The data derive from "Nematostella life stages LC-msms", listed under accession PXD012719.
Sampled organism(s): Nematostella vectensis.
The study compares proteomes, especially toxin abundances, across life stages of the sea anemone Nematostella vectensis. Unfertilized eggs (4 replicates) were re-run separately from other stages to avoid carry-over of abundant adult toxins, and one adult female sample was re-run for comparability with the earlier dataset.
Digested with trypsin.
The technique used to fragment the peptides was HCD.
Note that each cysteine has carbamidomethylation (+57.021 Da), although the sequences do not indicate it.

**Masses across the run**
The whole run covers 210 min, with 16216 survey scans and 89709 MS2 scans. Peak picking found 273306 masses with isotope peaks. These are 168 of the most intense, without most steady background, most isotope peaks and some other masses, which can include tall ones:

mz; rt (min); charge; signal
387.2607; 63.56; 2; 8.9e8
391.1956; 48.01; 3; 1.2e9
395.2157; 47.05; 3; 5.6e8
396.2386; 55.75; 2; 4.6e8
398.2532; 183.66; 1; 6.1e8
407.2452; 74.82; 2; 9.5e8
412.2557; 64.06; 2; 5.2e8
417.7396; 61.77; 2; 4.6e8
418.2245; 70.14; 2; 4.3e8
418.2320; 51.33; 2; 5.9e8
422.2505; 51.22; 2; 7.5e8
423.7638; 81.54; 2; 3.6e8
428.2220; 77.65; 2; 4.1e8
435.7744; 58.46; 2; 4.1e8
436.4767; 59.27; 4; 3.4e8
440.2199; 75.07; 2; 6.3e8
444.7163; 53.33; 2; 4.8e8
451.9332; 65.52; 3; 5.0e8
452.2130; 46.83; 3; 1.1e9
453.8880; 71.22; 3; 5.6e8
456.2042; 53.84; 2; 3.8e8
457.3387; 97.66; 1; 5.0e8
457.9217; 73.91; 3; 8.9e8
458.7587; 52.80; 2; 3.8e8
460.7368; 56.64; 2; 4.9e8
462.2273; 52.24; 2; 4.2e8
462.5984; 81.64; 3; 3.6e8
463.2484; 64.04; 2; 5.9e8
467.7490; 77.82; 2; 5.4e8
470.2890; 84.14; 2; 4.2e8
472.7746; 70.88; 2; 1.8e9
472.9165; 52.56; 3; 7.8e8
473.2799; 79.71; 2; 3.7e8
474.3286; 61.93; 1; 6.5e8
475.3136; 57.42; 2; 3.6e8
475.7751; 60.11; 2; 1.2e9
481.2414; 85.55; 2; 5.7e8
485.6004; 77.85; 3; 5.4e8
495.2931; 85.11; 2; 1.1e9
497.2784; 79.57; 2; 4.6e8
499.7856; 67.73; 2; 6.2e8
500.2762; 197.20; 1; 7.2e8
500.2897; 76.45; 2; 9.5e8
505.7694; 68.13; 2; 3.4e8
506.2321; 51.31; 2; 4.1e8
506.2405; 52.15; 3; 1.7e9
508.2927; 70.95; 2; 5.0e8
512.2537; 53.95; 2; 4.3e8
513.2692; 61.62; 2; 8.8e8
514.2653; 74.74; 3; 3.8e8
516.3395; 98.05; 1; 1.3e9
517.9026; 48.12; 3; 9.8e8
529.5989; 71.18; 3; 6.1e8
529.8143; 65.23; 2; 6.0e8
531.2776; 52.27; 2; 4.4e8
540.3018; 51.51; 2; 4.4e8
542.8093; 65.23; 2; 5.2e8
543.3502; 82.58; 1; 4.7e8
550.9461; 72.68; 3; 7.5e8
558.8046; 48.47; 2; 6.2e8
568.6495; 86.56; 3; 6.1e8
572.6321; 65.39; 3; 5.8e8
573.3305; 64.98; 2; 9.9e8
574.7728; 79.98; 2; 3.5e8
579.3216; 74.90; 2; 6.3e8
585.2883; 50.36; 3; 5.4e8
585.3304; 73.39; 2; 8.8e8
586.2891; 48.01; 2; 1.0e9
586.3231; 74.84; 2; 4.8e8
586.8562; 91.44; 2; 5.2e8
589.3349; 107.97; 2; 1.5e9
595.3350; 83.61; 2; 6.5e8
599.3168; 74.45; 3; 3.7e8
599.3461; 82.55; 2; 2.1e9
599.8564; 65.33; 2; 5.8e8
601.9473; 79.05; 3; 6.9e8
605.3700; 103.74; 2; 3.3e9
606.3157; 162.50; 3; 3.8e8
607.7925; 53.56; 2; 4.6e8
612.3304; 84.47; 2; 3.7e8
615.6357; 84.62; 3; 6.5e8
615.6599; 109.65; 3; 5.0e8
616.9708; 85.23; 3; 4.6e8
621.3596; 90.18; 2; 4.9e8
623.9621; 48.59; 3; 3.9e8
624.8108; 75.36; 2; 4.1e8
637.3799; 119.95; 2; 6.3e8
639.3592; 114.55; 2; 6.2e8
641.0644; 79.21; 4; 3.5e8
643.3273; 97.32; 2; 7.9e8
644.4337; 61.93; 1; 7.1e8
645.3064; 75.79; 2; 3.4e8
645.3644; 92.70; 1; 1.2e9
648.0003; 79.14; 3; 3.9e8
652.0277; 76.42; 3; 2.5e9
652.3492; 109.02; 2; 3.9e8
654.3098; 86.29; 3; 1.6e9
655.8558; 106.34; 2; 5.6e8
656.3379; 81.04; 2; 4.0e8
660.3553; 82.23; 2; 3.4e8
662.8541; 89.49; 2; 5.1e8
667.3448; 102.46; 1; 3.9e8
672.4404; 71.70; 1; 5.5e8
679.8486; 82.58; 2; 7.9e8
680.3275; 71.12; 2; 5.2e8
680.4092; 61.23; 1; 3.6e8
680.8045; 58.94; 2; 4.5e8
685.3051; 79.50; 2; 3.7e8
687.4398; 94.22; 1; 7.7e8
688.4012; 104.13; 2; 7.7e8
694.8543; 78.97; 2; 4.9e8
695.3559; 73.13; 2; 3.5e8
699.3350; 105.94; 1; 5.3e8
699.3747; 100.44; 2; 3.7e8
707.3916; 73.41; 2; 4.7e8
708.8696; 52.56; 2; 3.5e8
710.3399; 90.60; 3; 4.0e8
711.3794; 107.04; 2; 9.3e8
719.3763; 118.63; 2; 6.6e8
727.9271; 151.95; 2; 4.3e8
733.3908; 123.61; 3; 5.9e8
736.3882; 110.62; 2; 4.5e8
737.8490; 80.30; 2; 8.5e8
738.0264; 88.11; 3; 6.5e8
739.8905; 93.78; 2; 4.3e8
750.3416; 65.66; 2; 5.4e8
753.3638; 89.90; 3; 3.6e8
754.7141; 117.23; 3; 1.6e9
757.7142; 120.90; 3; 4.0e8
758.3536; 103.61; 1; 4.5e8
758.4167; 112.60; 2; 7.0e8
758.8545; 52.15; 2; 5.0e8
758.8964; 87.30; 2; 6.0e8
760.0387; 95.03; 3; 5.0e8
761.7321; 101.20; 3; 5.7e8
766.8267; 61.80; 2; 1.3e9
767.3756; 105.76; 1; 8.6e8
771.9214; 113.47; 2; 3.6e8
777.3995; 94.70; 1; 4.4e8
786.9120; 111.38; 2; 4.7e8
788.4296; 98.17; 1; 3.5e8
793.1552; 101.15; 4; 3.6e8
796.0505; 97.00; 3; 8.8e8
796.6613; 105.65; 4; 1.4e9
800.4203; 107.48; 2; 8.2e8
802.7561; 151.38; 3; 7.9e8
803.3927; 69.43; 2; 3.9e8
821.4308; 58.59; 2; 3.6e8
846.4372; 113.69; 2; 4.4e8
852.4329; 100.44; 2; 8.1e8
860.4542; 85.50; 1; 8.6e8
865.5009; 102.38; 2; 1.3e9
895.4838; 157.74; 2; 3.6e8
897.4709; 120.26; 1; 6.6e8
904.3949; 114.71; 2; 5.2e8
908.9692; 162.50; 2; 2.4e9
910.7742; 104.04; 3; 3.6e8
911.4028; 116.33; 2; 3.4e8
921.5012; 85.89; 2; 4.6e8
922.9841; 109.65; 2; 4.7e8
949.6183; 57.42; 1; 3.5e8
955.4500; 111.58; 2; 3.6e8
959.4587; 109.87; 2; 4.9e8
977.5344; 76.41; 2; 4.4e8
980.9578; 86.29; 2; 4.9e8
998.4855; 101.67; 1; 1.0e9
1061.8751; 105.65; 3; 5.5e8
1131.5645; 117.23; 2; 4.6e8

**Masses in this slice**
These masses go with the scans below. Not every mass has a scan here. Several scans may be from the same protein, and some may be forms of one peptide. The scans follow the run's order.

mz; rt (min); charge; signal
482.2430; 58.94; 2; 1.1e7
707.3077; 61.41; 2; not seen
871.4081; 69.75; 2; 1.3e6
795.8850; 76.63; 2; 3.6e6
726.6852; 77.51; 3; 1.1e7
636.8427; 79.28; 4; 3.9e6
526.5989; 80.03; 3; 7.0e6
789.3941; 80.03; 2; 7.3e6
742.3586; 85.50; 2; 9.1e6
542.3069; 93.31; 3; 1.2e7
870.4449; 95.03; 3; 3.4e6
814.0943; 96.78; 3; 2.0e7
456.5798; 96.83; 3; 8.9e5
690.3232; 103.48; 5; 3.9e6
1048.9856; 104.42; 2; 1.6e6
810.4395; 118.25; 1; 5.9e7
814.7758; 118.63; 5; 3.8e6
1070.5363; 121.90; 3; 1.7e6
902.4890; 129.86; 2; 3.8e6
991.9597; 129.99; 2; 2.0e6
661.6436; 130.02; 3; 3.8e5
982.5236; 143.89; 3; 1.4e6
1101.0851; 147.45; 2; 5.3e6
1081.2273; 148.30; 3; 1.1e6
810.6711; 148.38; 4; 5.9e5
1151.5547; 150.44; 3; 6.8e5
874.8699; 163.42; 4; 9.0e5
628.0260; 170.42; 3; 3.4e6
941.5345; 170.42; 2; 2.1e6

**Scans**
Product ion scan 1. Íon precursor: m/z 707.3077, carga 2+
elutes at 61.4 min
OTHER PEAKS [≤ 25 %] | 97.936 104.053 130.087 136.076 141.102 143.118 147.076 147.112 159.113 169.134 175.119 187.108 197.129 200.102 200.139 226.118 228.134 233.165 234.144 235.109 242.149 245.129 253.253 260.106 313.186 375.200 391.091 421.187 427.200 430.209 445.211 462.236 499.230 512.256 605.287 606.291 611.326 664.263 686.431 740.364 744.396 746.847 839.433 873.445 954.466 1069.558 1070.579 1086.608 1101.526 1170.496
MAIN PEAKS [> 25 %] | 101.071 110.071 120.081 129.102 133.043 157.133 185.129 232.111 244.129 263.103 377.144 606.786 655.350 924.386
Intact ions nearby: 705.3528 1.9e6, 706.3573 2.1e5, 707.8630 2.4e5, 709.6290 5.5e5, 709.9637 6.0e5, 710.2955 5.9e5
Top candidate: FDNIPYNECNK
Chance of being right: 0.99
Fragment assignments: {"147.112": "y1", "421.187": "y3", "664.263": "y5", "924.386": "y7", "263.103": "b2", "377.144": "b3", "129.102": "y1-18", "130.087": "y1-17", "244.129": "y2-17", "235.109": "a2", "120.081": "imm(F)", "133.043": "imm(C(cam))", "136.076": "imm(Y)"}
Another precursor seems to contribute: ALQFDVEVHNNK, 2+, precursor 707.36. Ions: b2 185.129, b3 313.186, y3 375.200, y4 512.256, y5 611.326, y6 740.364, y7 839.433, y8 954.466, y9 1101.526

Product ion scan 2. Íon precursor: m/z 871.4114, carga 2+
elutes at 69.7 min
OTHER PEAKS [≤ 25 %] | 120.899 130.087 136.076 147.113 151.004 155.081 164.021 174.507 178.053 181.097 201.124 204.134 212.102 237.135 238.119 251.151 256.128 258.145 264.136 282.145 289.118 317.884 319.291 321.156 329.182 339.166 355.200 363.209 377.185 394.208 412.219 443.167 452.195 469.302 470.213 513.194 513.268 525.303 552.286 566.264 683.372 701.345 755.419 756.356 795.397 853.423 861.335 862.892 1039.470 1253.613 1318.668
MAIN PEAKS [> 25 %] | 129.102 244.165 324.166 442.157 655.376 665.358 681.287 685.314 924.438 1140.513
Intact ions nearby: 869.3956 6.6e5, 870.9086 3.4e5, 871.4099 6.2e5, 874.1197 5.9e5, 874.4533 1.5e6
Top candidate: GPTTMLTDPAAPNDDPK with an M+1 precursor
Chance of being right: 0.99
Fragment assignments: {"147.113": "y1", "244.165": "y2", "685.314": "y6", "756.356": "y7", "924.438": "y9", "1039.470": "y10", "1140.513": "y11", "1253.613": "y12", "155.081": "b2", "256.128": "b3", "129.102": "y1-18", "130.087": "y1-17", "238.119": "b3-18", "339.166": "b4-18", "470.213": "b5-18", "212.102": "internal PN", "442.157": "internal PNDD"}

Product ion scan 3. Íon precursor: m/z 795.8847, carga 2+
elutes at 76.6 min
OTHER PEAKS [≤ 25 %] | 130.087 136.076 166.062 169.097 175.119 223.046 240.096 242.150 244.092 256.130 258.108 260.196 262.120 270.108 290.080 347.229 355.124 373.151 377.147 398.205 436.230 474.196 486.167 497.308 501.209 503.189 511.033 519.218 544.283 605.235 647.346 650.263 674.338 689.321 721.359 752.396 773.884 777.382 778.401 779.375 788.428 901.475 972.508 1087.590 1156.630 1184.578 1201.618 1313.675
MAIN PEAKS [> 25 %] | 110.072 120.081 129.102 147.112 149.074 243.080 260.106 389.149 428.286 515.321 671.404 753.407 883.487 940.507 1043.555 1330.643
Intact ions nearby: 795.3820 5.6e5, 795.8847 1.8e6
Top candidate: MQENFGPDGVSPALK with an M+1 precursor
Chance of being right: 0.99
Fragment assignments: {"147.112": "y1", "260.196": "y2", "428.286": "y4", "515.321": "y5", "671.404": "y7", "883.487": "y9", "940.507": "y10", "1201.618": "y12", "260.106": "b2", "389.149": "b3", "503.189": "b4", "650.263": "b5", "129.102": "y1-18", "130.087": "y1-17", "497.308": "y5-18", "1184.578": "y12-17", "721.359": "y14-17(2+)", "243.080": "b2-17", "486.167": "b4-17", "169.097": "internal PA", "240.096": "internal QE-18", "244.092": "internal EN", "256.130": "internal SPA", "258.108": "internal QE", "262.120": "internal NF", "270.108": "internal GPD", "519.218": "internal QENF", "120.081": "imm(F)"}

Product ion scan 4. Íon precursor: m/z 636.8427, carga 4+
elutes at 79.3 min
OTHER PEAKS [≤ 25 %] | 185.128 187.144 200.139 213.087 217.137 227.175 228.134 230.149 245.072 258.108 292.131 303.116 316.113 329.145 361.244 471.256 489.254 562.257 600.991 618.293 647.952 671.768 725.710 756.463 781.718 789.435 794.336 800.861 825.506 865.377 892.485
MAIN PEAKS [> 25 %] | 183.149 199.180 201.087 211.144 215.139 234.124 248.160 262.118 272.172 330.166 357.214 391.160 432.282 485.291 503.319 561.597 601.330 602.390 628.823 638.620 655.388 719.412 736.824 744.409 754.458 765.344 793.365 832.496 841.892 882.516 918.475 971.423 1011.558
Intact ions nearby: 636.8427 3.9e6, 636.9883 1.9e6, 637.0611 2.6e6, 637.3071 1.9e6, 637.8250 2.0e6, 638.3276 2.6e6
Top candidate: AIAIHESIGYPDYIKDPAKLEAK with an M+2 precursor
Chance of being right: 0.60
Fragment assignments: {"756.463": "y7", "744.409": "y13(2+)", "185.128": "b2", "892.485": "b9", "200.139": "y2-18", "330.166": "y3-17"}

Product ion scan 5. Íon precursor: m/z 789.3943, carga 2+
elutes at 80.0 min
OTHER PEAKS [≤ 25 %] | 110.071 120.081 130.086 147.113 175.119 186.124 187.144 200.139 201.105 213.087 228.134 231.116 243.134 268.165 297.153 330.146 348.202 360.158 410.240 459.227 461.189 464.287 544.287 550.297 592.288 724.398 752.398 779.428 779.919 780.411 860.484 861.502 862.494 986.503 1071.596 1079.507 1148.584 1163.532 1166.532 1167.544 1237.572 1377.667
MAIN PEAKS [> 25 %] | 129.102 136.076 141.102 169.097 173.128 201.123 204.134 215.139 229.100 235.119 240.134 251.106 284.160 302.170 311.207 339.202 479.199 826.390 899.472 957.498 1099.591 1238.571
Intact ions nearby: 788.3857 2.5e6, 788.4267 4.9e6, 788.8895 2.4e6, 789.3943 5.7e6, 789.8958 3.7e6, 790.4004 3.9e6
Top candidate: TVTIEAHPHLPMTM
Chance of being right: 0.99
Fragment assignments: {"251.106": "y2", "479.199": "y4", "592.288": "y5", "826.390": "y7", "1163.532": "y10", "1377.667": "y12", "201.123": "b2", "302.170": "b3", "752.398": "b7", "986.503": "b9", "1099.591": "b10", "550.297": "b10(2+)", "461.189": "y4-18", "284.160": "b3-18", "173.128": "a2", "724.398": "a7", "1071.596": "a10", "330.146": "internal PMT", "348.202": "internal PHL", "110.071": "imm(H)"}

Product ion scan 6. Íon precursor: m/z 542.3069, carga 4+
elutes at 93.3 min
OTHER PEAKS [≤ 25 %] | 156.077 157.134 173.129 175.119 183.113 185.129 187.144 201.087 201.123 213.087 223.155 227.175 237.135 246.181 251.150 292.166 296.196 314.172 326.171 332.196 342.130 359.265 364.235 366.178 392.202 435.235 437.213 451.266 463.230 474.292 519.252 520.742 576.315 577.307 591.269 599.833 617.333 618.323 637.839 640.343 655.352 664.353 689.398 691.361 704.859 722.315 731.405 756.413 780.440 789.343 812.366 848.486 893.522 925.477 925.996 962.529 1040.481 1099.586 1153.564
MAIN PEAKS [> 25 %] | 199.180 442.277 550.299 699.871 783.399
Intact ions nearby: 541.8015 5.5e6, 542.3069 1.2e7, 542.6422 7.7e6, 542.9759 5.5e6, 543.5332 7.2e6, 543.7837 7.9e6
Top candidate: VTIPDIHIISYKPEDPGIR with an M+3 precursor
Chance of being right: 0.85
Fragment assignments: {"175.119": "y1", "442.277": "y4", "783.399": "y7", "392.202": "y7(2+)", "637.839": "y11(2+)", "617.333": "y16(3+)", "201.123": "b2", "183.113": "b2-18", "296.196": "b3-18", "173.129": "a2", "326.171": "internal IPD", "342.130": "internal PED", "364.235": "internal IHI", "366.178": "internal DIH", "451.266": "internal HIIS", "463.230": "internal PDIH", "576.315": "internal PDIHI", "689.398": "internal PDIHII"}

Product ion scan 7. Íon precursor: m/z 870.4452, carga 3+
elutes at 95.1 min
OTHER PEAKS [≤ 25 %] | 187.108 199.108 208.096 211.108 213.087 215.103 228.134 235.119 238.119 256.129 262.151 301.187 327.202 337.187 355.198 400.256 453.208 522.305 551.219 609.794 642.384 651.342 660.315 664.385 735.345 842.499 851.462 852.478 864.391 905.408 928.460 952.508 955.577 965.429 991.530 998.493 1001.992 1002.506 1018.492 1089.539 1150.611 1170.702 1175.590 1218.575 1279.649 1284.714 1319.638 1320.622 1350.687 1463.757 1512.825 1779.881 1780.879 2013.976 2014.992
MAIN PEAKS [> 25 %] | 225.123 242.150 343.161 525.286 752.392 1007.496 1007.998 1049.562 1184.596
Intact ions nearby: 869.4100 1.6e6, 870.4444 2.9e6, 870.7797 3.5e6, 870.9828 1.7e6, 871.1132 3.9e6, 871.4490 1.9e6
Top candidate: LQPASVPHSNDLAETPTVTEFISR
Chance of being right: 0.99
Fragment assignments: {"262.151": "y2", "522.305": "y4", "651.342": "y5", "752.392": "y6", "851.462": "y7", "952.508": "y8", "1049.562": "y9", "525.286": "y9(2+)", "1150.611": "y10", "1279.649": "y11", "1350.687": "y12", "1463.757": "y13", "1779.881": "y16", "2013.976": "y18", "1007.496": "y18(2+)", "1184.596": "y22(2+)", "242.150": "b2", "998.493": "y18-18(2+)", "1175.590": "y22-18(2+)", "225.123": "b2-17", "187.108": "internal SV", "199.108": "internal TP", "235.119": "internal PH", "238.119": "internal PAS-18", "256.129": "internal PAS", "343.161": "internal NDL", "355.198": "internal PASV", "551.219": "internal PHSND", "1007.998": "y18(2+) isotope", "1780.879": "y16 isotope", "2014.992": "y18 isotope"}

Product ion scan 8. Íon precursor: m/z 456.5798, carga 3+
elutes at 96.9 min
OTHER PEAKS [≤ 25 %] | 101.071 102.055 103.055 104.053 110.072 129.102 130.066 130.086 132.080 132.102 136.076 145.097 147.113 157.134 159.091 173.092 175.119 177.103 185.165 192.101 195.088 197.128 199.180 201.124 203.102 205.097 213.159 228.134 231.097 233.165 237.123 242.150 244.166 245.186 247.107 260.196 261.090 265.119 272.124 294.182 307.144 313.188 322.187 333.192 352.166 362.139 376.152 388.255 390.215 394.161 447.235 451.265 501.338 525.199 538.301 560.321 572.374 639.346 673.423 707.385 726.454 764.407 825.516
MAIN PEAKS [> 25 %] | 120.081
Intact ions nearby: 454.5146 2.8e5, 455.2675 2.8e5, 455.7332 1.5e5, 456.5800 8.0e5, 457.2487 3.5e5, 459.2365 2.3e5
Top candidate: YTEMVATAIGALK
Chance of being right: 0.99
Fragment assignments: {"147.113": "y1", "260.196": "y2", "388.255": "y4", "501.338": "y5", "572.374": "y6", "673.423": "y7", "265.119": "b2", "394.161": "b3", "525.199": "b4", "129.102": "y1-18", "130.086": "y1-17", "726.454": "y8-18", "825.516": "y9-18", "247.107": "b2-18", "376.152": "b3-18", "237.123": "a2", "242.150": "internal AIG", "313.188": "internal AIGA", "362.139": "internal TEM", "102.055": "imm(E)", "104.053": "imm(M)", "136.076": "imm(Y)"}

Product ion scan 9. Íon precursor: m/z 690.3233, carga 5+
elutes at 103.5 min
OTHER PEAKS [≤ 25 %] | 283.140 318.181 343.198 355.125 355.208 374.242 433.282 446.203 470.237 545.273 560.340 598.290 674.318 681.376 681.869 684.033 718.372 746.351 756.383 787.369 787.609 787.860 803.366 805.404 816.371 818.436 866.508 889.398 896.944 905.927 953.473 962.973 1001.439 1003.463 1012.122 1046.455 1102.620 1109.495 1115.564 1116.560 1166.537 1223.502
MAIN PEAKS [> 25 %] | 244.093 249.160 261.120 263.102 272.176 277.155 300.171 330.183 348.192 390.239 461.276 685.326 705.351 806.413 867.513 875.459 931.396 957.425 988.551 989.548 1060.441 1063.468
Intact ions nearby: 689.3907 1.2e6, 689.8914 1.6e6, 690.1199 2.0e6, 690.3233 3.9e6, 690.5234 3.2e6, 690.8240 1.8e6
Top candidate: LWLYGYNENRKPLSVEEMYEDMSQDHAK with an M+2 precursor
Chance of being right: 0.80
Fragment assignments: {"355.208": "y3", "470.237": "y4", "598.290": "y5", "685.326": "y6", "816.371": "y7", "931.396": "y8", "1060.441": "y9", "1223.502": "y10", "957.425": "y24(3+)", "300.171": "b2", "272.176": "a2"}

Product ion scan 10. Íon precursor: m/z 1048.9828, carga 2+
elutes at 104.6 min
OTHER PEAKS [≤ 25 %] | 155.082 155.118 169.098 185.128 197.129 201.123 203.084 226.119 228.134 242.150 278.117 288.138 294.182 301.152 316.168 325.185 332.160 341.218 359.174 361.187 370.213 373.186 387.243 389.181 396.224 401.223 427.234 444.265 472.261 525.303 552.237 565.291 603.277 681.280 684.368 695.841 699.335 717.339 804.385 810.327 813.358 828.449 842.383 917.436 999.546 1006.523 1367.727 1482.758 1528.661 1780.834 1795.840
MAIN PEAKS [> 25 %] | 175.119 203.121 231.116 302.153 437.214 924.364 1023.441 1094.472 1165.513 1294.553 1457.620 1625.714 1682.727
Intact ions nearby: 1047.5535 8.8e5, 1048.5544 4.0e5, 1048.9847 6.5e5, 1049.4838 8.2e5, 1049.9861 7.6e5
Top candidate: VMALGPAYEAAVNEEDFDR
Chance of being right: 0.99
Fragment assignments: {"175.119": "y1", "437.214": "y3", "552.237": "y4", "681.280": "y5", "810.327": "y6", "924.364": "y7", "1023.441": "y8", "1094.472": "y9", "1165.513": "y10", "1294.553": "y11", "1457.620": "y12", "1528.661": "y13", "1625.714": "y14", "813.358": "y14(2+)", "1682.727": "y15", "231.116": "b2", "302.153": "b3", "472.261": "b5", "203.121": "a2", "444.265": "a5", "155.082": "internal GP", "169.098": "internal PA", "185.128": "internal AL", "203.084": "internal MA", "226.119": "internal GPA", "242.150": "internal ALG", "316.168": "internal MAL", "332.160": "internal PAY", "389.181": "internal GPAY", "603.277": "internal PAYEAA"}

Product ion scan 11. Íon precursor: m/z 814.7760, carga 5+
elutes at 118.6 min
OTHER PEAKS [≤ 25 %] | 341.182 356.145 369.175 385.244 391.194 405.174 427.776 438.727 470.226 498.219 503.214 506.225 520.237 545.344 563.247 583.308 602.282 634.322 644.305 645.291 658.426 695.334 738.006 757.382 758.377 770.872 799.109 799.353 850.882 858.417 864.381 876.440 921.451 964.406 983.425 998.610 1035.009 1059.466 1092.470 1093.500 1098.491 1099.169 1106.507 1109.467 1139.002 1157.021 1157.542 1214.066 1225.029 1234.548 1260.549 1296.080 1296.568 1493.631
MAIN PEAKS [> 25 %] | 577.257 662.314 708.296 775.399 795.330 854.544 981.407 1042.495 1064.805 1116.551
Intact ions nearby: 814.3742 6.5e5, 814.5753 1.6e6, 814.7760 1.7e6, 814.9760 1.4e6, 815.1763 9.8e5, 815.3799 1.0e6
Top candidate: FQETGVITPEEFVAAGDHLVHHCPTWQWSMGEESR with an M+2 precursor
Chance of being right: 0.99
Fragment assignments: {"391.194": "y3", "520.237": "y4", "577.257": "y5", "708.296": "y6", "795.330": "y7", "981.407": "y8", "1109.467": "y9", "1493.631": "y12", "964.406": "y15(2+)", "1139.002": "y18(2+)", "1225.029": "y20(2+)", "1260.549": "y21(2+)", "1296.080": "y22(2+)", "864.381": "y22(3+)", "1064.805": "y27(3+)", "1098.491": "y28(3+)", "405.174": "b3", "506.225": "b4", "563.247": "b5", "662.314": "b6", "775.399": "b7", "876.440": "b8", "503.214": "y4-17", "644.305": "b6-18", "645.291": "b6-17", "757.382": "b7-18", "758.377": "b7-17", "634.322": "a6", "356.145": "internal PEE", "602.282": "internal PEEFV"}

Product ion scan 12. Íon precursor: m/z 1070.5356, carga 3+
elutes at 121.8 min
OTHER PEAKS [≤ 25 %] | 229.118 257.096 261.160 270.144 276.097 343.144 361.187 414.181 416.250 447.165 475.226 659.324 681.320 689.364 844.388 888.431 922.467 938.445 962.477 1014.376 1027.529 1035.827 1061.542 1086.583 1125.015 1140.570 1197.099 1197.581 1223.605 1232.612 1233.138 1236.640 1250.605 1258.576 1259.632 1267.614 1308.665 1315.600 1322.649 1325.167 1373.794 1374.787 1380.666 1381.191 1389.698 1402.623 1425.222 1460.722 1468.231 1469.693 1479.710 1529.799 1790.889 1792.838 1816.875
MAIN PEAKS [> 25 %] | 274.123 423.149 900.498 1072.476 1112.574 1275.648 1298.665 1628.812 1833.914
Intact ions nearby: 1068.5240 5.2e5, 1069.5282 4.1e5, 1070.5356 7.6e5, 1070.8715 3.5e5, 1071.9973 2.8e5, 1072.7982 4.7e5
Top candidate: LCSAQVSALNQISHAPANSFPDPTLWLDR with an M+1 precursor
Chance of being right: 0.55
Also possible: LCSAQVSALN[Deamidated]QISHAPANSFPDPTLWLDR (confidence 0.25); LCSAQVSALNQ[Deamidated]ISHAPANSFPDPTLWLDR (confidence 0.10)
Fragment assignments (first sequence): {"900.498": "y7", "1112.574": "y9", "1259.632": "y10", "1460.722": "y12", "1628.812": "y14", "962.477": "y17(2+)", "1275.648": "y23(2+)", "1325.167": "y24(2+)", "1468.231": "y27(2+)", "274.123": "b2", "659.324": "b6", "1223.605": "y22-17(2+)", "343.144": "b3-18", "414.181": "b4-18", "447.165": "internal CSAQ"}

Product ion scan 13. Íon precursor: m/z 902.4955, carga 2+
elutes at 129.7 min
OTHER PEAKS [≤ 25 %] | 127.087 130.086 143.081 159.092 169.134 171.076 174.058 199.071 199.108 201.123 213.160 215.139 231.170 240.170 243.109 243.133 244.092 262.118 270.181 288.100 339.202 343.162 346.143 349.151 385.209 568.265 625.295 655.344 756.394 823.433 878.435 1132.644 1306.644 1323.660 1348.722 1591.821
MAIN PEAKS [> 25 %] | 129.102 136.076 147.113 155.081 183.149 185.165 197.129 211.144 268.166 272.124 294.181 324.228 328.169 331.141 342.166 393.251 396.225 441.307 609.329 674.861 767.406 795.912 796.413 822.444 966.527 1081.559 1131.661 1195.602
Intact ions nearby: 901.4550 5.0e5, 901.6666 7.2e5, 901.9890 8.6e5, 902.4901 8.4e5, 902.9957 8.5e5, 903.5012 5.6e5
Top candidate: VIGPLQNDPLFSEVFK with an M+1 precursor
Chance of being right: 0.90
Fragment assignments: {"147.113": "y1", "294.181": "y2", "393.251": "y3", "609.329": "y5", "756.394": "y6", "966.527": "y8", "1081.559": "y9", "1195.602": "y10", "1323.660": "y11", "767.406": "y13(2+)", "795.912": "y14(2+)", "213.160": "b2", "270.181": "b3", "129.102": "y1-18", "130.086": "y1-17", "1306.644": "y11-17", "185.165": "a2", "268.166": "internal IGP", "339.202": "internal PLQ", "396.225": "internal GPLQ", "796.413": "y14(2+) isotope"}

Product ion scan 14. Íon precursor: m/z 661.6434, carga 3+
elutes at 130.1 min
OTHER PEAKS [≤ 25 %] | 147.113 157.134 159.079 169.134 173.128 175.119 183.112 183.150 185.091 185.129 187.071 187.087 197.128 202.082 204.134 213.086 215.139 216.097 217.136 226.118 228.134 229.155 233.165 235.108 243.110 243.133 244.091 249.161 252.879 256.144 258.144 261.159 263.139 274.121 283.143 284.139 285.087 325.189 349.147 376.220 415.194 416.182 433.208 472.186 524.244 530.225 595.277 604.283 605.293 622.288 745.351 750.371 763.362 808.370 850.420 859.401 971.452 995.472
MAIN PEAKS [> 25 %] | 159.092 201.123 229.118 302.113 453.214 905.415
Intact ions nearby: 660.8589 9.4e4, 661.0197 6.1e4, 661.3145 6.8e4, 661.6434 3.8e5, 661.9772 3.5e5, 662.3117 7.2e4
Top candidate: NSFIDSVDSLPWMDGATK
Chance of being right: 0.90
Fragment assignments: {"147.113": "y1", "376.220": "y4", "622.288": "y6", "808.370": "y7", "905.415": "y8", "453.214": "y8(2+)", "202.082": "b2", "349.147": "b3", "763.362": "b7", "604.283": "y6-18", "745.351": "b7-18", "244.091": "internal DGA", "159.092": "imm(W)"}

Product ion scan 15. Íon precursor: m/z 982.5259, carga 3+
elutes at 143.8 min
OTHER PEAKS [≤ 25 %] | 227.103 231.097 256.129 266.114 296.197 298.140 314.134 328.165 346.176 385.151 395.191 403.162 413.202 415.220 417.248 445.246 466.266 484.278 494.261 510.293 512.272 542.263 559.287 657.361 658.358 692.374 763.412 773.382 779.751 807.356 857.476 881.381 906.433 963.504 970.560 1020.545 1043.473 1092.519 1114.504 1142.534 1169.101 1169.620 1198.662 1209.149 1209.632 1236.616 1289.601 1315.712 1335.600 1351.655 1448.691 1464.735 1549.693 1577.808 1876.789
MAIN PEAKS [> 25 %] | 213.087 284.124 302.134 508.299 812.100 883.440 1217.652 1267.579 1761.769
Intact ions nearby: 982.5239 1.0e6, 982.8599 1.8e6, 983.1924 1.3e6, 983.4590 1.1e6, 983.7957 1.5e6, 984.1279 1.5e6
Top candidate: VSEPVPPTTIFSLLLDTDEKAFQGNVK
Chance of being right: 0.90
Fragment assignments: {"417.248": "y4", "692.374": "y6", "763.412": "y7", "1020.545": "y9", "1236.616": "y11", "1351.655": "y12", "1464.735": "y13", "1577.808": "y14", "1217.652": "y22(2+)", "1315.712": "y24(2+)", "413.202": "b4", "512.272": "b5", "559.287": "y10-18(2+)", "1209.149": "y22-17(2+)", "298.140": "b3-18", "395.191": "b4-18", "494.261": "b5-18", "484.278": "a5", "314.134": "internal SEP", "510.293": "internal PPTTI", "657.361": "internal PPTTIF"}

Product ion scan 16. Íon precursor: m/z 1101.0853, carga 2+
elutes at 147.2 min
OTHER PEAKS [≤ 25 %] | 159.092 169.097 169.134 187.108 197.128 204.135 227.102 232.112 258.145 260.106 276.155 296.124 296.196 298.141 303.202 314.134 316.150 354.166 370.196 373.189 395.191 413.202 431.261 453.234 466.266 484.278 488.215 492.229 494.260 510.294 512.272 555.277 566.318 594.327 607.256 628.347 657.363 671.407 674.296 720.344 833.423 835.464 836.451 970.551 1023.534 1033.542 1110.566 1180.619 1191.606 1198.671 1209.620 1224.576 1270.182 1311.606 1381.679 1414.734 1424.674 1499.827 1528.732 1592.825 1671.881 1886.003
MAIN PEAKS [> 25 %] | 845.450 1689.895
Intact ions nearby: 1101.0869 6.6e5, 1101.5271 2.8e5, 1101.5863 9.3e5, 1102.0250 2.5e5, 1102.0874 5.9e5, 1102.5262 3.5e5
Compared with scan 15, the neutral mass is about 744.40 Da lighter. The peaks in common include that scan's b4 and b5. Shifted by that mass, divided by the ion's charge: that scan's y11 to 492.229 (y4 here), y12 to 607.256 (y5 here), y13 to 720.344 (y6 here), y14 to 833.423 (y7 here), y22(2+) to 845.450 (y15(2+) here).
Top candidate: VSEPVPPTTIFSLLLDTDEK
Chance of being right: 0.99
Fragment assignments: {"276.155": "y2", "492.229": "y4", "607.256": "y5", "720.344": "y6", "833.423": "y7", "1033.542": "y9", "1180.619": "y10", "1592.825": "y14", "1689.895": "y15", "845.450": "y15(2+)", "1886.003": "y17", "187.108": "b2", "316.150": "b3", "413.202": "b4", "512.272": "b5", "258.145": "y2-18", "1671.881": "y15-18", "836.451": "y15-18(2+)", "169.097": "b2-18", "298.141": "b3-18", "395.191": "b4-18", "494.260": "b5-18", "484.278": "a5", "169.134": "internal PV-28", "197.128": "internal PV", "227.102": "internal EP", "296.124": "internal SEP-18", "314.134": "internal SEP", "510.294": "internal PPTTI", "657.363": "internal PPTTIF"}

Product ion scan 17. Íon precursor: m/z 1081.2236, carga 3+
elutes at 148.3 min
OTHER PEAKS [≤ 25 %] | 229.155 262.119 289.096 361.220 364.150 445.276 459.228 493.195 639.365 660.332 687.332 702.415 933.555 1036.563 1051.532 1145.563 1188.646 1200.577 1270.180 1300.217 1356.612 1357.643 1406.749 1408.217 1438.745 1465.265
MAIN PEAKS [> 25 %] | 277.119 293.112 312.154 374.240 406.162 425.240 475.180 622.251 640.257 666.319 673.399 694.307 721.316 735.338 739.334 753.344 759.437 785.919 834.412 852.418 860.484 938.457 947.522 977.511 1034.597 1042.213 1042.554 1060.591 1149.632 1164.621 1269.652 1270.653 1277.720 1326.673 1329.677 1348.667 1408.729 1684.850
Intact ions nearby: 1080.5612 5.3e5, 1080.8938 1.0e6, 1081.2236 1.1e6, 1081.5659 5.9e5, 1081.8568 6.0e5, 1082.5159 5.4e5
Top candidate: DPVIYNHEFTLLLDYEKDTFLNVVSVR with an M+2 precursor
Chance of being right: 0.55
Also possible: DPVIYN[Deamidated]HEFTLLLDYEKDTFLNVVSVR with an M+1 precursor (confidence 0.30)
The 1 Da shift has two readings: isotope or deamidation.
Fragment assignments (first sequence): {"361.220": "y3", "673.399": "y6", "933.555": "y8", "1034.597": "y9", "1149.632": "y10", "1277.720": "y11", "639.365": "y11(2+)", "1406.749": "y12", "1684.850": "y14", "1269.652": "y21(2+)", "1326.673": "y22(2+)", "1408.217": "y23(2+)", "1042.213": "y26(3+)", "312.154": "b3", "425.240": "b4", "834.412": "y14-17(2+)", "1145.563": "b19-17(2+)", "364.150": "internal DTF", "1042.554": "y26(3+) isotope", "1408.729": "y23(2+) isotope"}

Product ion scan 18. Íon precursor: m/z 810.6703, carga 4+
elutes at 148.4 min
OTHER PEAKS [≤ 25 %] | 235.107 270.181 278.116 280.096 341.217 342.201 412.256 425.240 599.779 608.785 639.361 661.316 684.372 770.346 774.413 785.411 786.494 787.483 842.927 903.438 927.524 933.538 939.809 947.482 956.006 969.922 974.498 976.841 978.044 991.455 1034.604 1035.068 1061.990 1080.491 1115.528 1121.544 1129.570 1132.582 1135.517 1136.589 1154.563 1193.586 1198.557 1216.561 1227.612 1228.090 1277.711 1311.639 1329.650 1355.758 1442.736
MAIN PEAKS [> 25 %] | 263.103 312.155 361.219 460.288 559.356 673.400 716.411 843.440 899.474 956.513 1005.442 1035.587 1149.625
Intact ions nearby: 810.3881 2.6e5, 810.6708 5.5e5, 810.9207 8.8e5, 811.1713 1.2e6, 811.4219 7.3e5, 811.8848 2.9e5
Top candidate: DPVIYNHEFTLLLDYEKDTFLNVVSVR
Chance of being right: 0.99
Fragment assignments: {"361.219": "y3", "460.288": "y4", "559.356": "y5", "673.400": "y6", "786.494": "y7", "933.538": "y8", "1034.604": "y9", "1149.625": "y10", "1277.711": "y11", "639.361": "y11(2+)", "785.411": "y13(2+)", "842.927": "y14(2+)", "899.474": "y15(2+)", "956.006": "y16(2+)", "976.841": "y24(3+)", "312.155": "b3", "425.240": "b4", "1115.528": "b9", "1216.561": "b10", "608.785": "b10(2+)", "1329.650": "b11", "1442.736": "b12", "1227.612": "b20(2+)", "1132.582": "y10-17", "1198.557": "b10-18", "599.779": "b10-18(2+)", "1311.639": "b11-18", "342.201": "internal LLD", "956.513": "y16(2+) isotope"}

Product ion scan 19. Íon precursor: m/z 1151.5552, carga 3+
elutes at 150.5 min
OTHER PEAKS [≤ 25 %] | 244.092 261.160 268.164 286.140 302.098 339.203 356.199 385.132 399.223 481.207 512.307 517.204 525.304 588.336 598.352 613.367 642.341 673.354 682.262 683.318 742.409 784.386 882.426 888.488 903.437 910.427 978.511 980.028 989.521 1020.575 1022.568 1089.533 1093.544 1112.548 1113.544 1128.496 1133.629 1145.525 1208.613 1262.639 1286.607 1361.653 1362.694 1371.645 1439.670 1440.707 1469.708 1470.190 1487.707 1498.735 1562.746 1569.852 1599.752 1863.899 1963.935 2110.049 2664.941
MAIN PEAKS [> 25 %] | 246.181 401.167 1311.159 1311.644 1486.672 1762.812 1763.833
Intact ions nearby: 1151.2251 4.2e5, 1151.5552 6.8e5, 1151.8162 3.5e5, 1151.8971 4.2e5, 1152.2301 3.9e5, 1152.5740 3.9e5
Top candidate: IDVGEDTTPTSLLFTVYLDYDDDKFLNDVK with an M+1 precursor
Chance of being right: 0.90
Fragment assignments: {"246.181": "y2", "588.336": "y5", "978.511": "y8", "1093.544": "y9", "1371.645": "y11", "1486.672": "y12", "1599.752": "y13", "1762.812": "y14", "1262.639": "y21(2+)", "1311.159": "y22(2+)", "1361.653": "y23(2+)", "1469.708": "y25(2+)", "1562.746": "y27(2+)", "910.427": "b9-18", "286.140": "internal VGE", "302.098": "internal GED", "399.223": "internal PTSL", "401.167": "internal DVGE", "512.307": "internal PTSLL"}

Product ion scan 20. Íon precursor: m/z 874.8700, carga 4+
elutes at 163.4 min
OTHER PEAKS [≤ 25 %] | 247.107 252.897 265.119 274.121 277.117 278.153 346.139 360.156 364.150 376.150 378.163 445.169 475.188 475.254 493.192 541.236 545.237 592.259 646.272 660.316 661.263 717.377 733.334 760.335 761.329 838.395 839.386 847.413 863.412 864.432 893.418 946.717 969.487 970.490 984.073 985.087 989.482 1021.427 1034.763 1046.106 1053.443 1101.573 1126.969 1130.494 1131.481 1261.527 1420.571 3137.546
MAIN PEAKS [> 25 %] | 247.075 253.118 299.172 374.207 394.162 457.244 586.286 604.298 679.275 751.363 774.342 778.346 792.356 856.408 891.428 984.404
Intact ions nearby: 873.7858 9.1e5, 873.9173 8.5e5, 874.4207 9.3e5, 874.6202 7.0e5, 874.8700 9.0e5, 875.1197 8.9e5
Top candidate: DMLGQLCYDFFHPDDLEHMMESYDQVMK with an M+2 precursor
Chance of being right: 0.90
Fragment assignments: {"278.153": "y2", "1130.494": "y9", "1261.527": "y10", "984.073": "y23(3+)", "247.075": "b2", "360.156": "b3", "545.237": "b5", "984.404": "b16(2+)"}

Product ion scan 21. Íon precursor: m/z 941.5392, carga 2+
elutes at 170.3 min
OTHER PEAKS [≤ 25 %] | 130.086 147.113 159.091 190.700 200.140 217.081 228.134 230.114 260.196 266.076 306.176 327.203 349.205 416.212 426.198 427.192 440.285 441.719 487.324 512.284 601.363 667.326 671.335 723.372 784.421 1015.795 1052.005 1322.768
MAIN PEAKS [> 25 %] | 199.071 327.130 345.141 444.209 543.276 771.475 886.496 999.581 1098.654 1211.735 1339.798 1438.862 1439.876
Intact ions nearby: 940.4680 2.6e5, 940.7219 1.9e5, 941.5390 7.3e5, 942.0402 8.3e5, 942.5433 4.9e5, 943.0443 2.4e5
Top candidate: DTQVVQIVLDGLNNILK
Chance of being right: 0.99
Fragment assignments: {"147.113": "y1", "260.196": "y2", "487.324": "y4", "601.363": "y5", "771.475": "y7", "886.496": "y8", "999.581": "y9", "1098.654": "y10", "1211.735": "y11", "1339.798": "y12", "1438.862": "y13", "217.081": "b2", "345.141": "b3", "444.209": "b4", "543.276": "b5", "671.335": "b6", "784.421": "b7", "130.086": "y1-17", "1322.768": "y12-17", "199.071": "b2-18", "327.130": "b3-18", "426.198": "b4-18", "416.212": "a4", "200.140": "internal QV-28", "228.134": "internal QV", "230.114": "internal TQ", "327.203": "internal QVV", "440.285": "internal VVQI", "1439.876": "y13 isotope"}

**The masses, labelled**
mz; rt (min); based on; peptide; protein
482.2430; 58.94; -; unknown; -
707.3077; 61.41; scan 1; FDNIPYNECNK; Dystroglycan 1 (A7SEJ5)
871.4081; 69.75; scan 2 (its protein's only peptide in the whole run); GPTTMLTDPAAPNDDPK with an M+1 precursor; Kinesin-like protein (A7RUT6) (rests on one peptide)
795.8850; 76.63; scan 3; MQENFGPDGVSPALK with an M+1 precursor; Dystroglycan 1 (A7SEJ5)
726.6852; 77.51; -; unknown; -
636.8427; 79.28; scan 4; AIAIHESIGYPDYIKDPAKLEAK with an M+2 precursor (uncertain); Uncharacterized protein (A7SFL4), if the peptide is right
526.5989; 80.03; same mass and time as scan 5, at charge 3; TVTIEAHPHLPMTM; Ubiquitin-like-conjugating enzyme ATG3 (A7RTE4)
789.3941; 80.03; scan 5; TVTIEAHPHLPMTM; Ubiquitin-like-conjugating enzyme ATG3 (A7RTE4)
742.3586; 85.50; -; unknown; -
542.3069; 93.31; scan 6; VTIPDIHIISYKPEDPGIR with an M+3 precursor; Dystroglycan 1 (A7SEJ5)
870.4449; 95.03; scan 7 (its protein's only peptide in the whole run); LQPASVPHSNDLAETPTVTEFISR; Aryl hydrocarbon receptor nuclear translocator (A7SFT2) (rests on one peptide)
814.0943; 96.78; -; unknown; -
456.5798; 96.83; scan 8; YTEMVATAIGALK; H15 domain-containing protein (A7S6Z5)
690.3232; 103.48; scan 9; LWLYGYNENRKPLSVEEMYEDMSQDHAK with an M+2 precursor (uncertain); Ubiquitin-like-conjugating enzyme ATG3 (A7RTE4), if the peptide is right
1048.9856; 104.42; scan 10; VMALGPAYEAAVNEEDFDR; Transportin-3 (A7SW84)
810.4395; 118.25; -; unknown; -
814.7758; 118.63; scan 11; FQETGVITPEEFVAAGDHLVHHCPTWQWSMGEESR with an M+2 precursor; Ubiquitin-like-conjugating enzyme ATG3 (A7RTE4)
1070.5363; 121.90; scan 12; LCSAQVSALNQISHAPANSFPDPTLWLDR with an M+1 precursor (modification uncertain); Transportin-3 (A7SW84)
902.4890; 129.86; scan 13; VIGPLQNDPLFSEVFK with an M+1 precursor; Uncharacterized protein (A7SFL4)
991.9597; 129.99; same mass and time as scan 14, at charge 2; NSFIDSVDSLPWMDGATK; Uncharacterized protein (A7SFL4)
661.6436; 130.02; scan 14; NSFIDSVDSLPWMDGATK; Uncharacterized protein (A7SFL4)
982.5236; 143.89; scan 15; VSEPVPPTTIFSLLLDTDEKAFQGNVK; Dystroglycan 1 (A7SEJ5)
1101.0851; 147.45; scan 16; VSEPVPPTTIFSLLLDTDEK; Dystroglycan 1 (A7SEJ5)
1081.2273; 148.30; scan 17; DPVIYNHEFTLLLDYEKDTFLNVVSVR with an M+2 precursor (uncertain); Dystroglycan 1 (A7SEJ5)
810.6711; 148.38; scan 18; DPVIYNHEFTLLLDYEKDTFLNVVSVR; Dystroglycan 1 (A7SEJ5)
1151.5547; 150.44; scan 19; IDVGEDTTPTSLLFTVYLDYDDDKFLNDVK with an M+1 precursor; Dystroglycan 1 (A7SEJ5)
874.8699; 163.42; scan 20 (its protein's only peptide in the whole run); DMLGQLCYDFFHPDDLEHMMESYDQVMK with an M+2 precursor; Aryl hydrocarbon receptor nuclear translocator (A7SFT2) (rests on one peptide)
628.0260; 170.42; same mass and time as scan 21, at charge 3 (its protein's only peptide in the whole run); DTQVVQIVLDGLNNILK; Uncharacterized protein (A7T4F4) (rests on one peptide)
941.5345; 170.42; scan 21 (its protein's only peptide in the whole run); DTQVVQIVLDGLNNILK; Uncharacterized protein (A7T4F4) (rests on one peptide)

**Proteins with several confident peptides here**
- Scans 1, 3, 6, 15, 16, 17, 18 and 19: 7 peptides of Dystroglycan 1 (NEMVEDRAFT_v1g244701, A7SEJ5). These scans cover residues 708-718, 865-891, 1081-1110, 1304-1330, 1345-1363 and 1605-1619 of its 1904 residues.
- Scans 5 and 11: 2 peptides of Ubiquitin-like-conjugating enzyme ATG3 (NEMVEDRAFT_v1g92892, A7RTE4). These scans cover residues 28-62 and 259-272 of its 328 residues. Scan 9 may belong here too.
- Scans 7 and 20: 2 peptides of Aryl hydrocarbon receptor nuclear translocator (NEMVEDRAFT_v1g116698, A7SFT2). These scans cover residues 249-272 and 296-323 of its 372 residues.
- Scans 10 and 12: 2 peptides of Transportin-3 (NEMVEDRAFT_v1g174976, A7SW84). These scans cover residues 278-296 and 591-619 of its 934 residues.
- Scans 13 and 14: 2 peptides of Uncharacterized protein (NEMVEDRAFT_v1g116629, A7SFL4). These scans cover residues 129-146 and 394-409 of its 425 residues. Scan 4 may belong here too.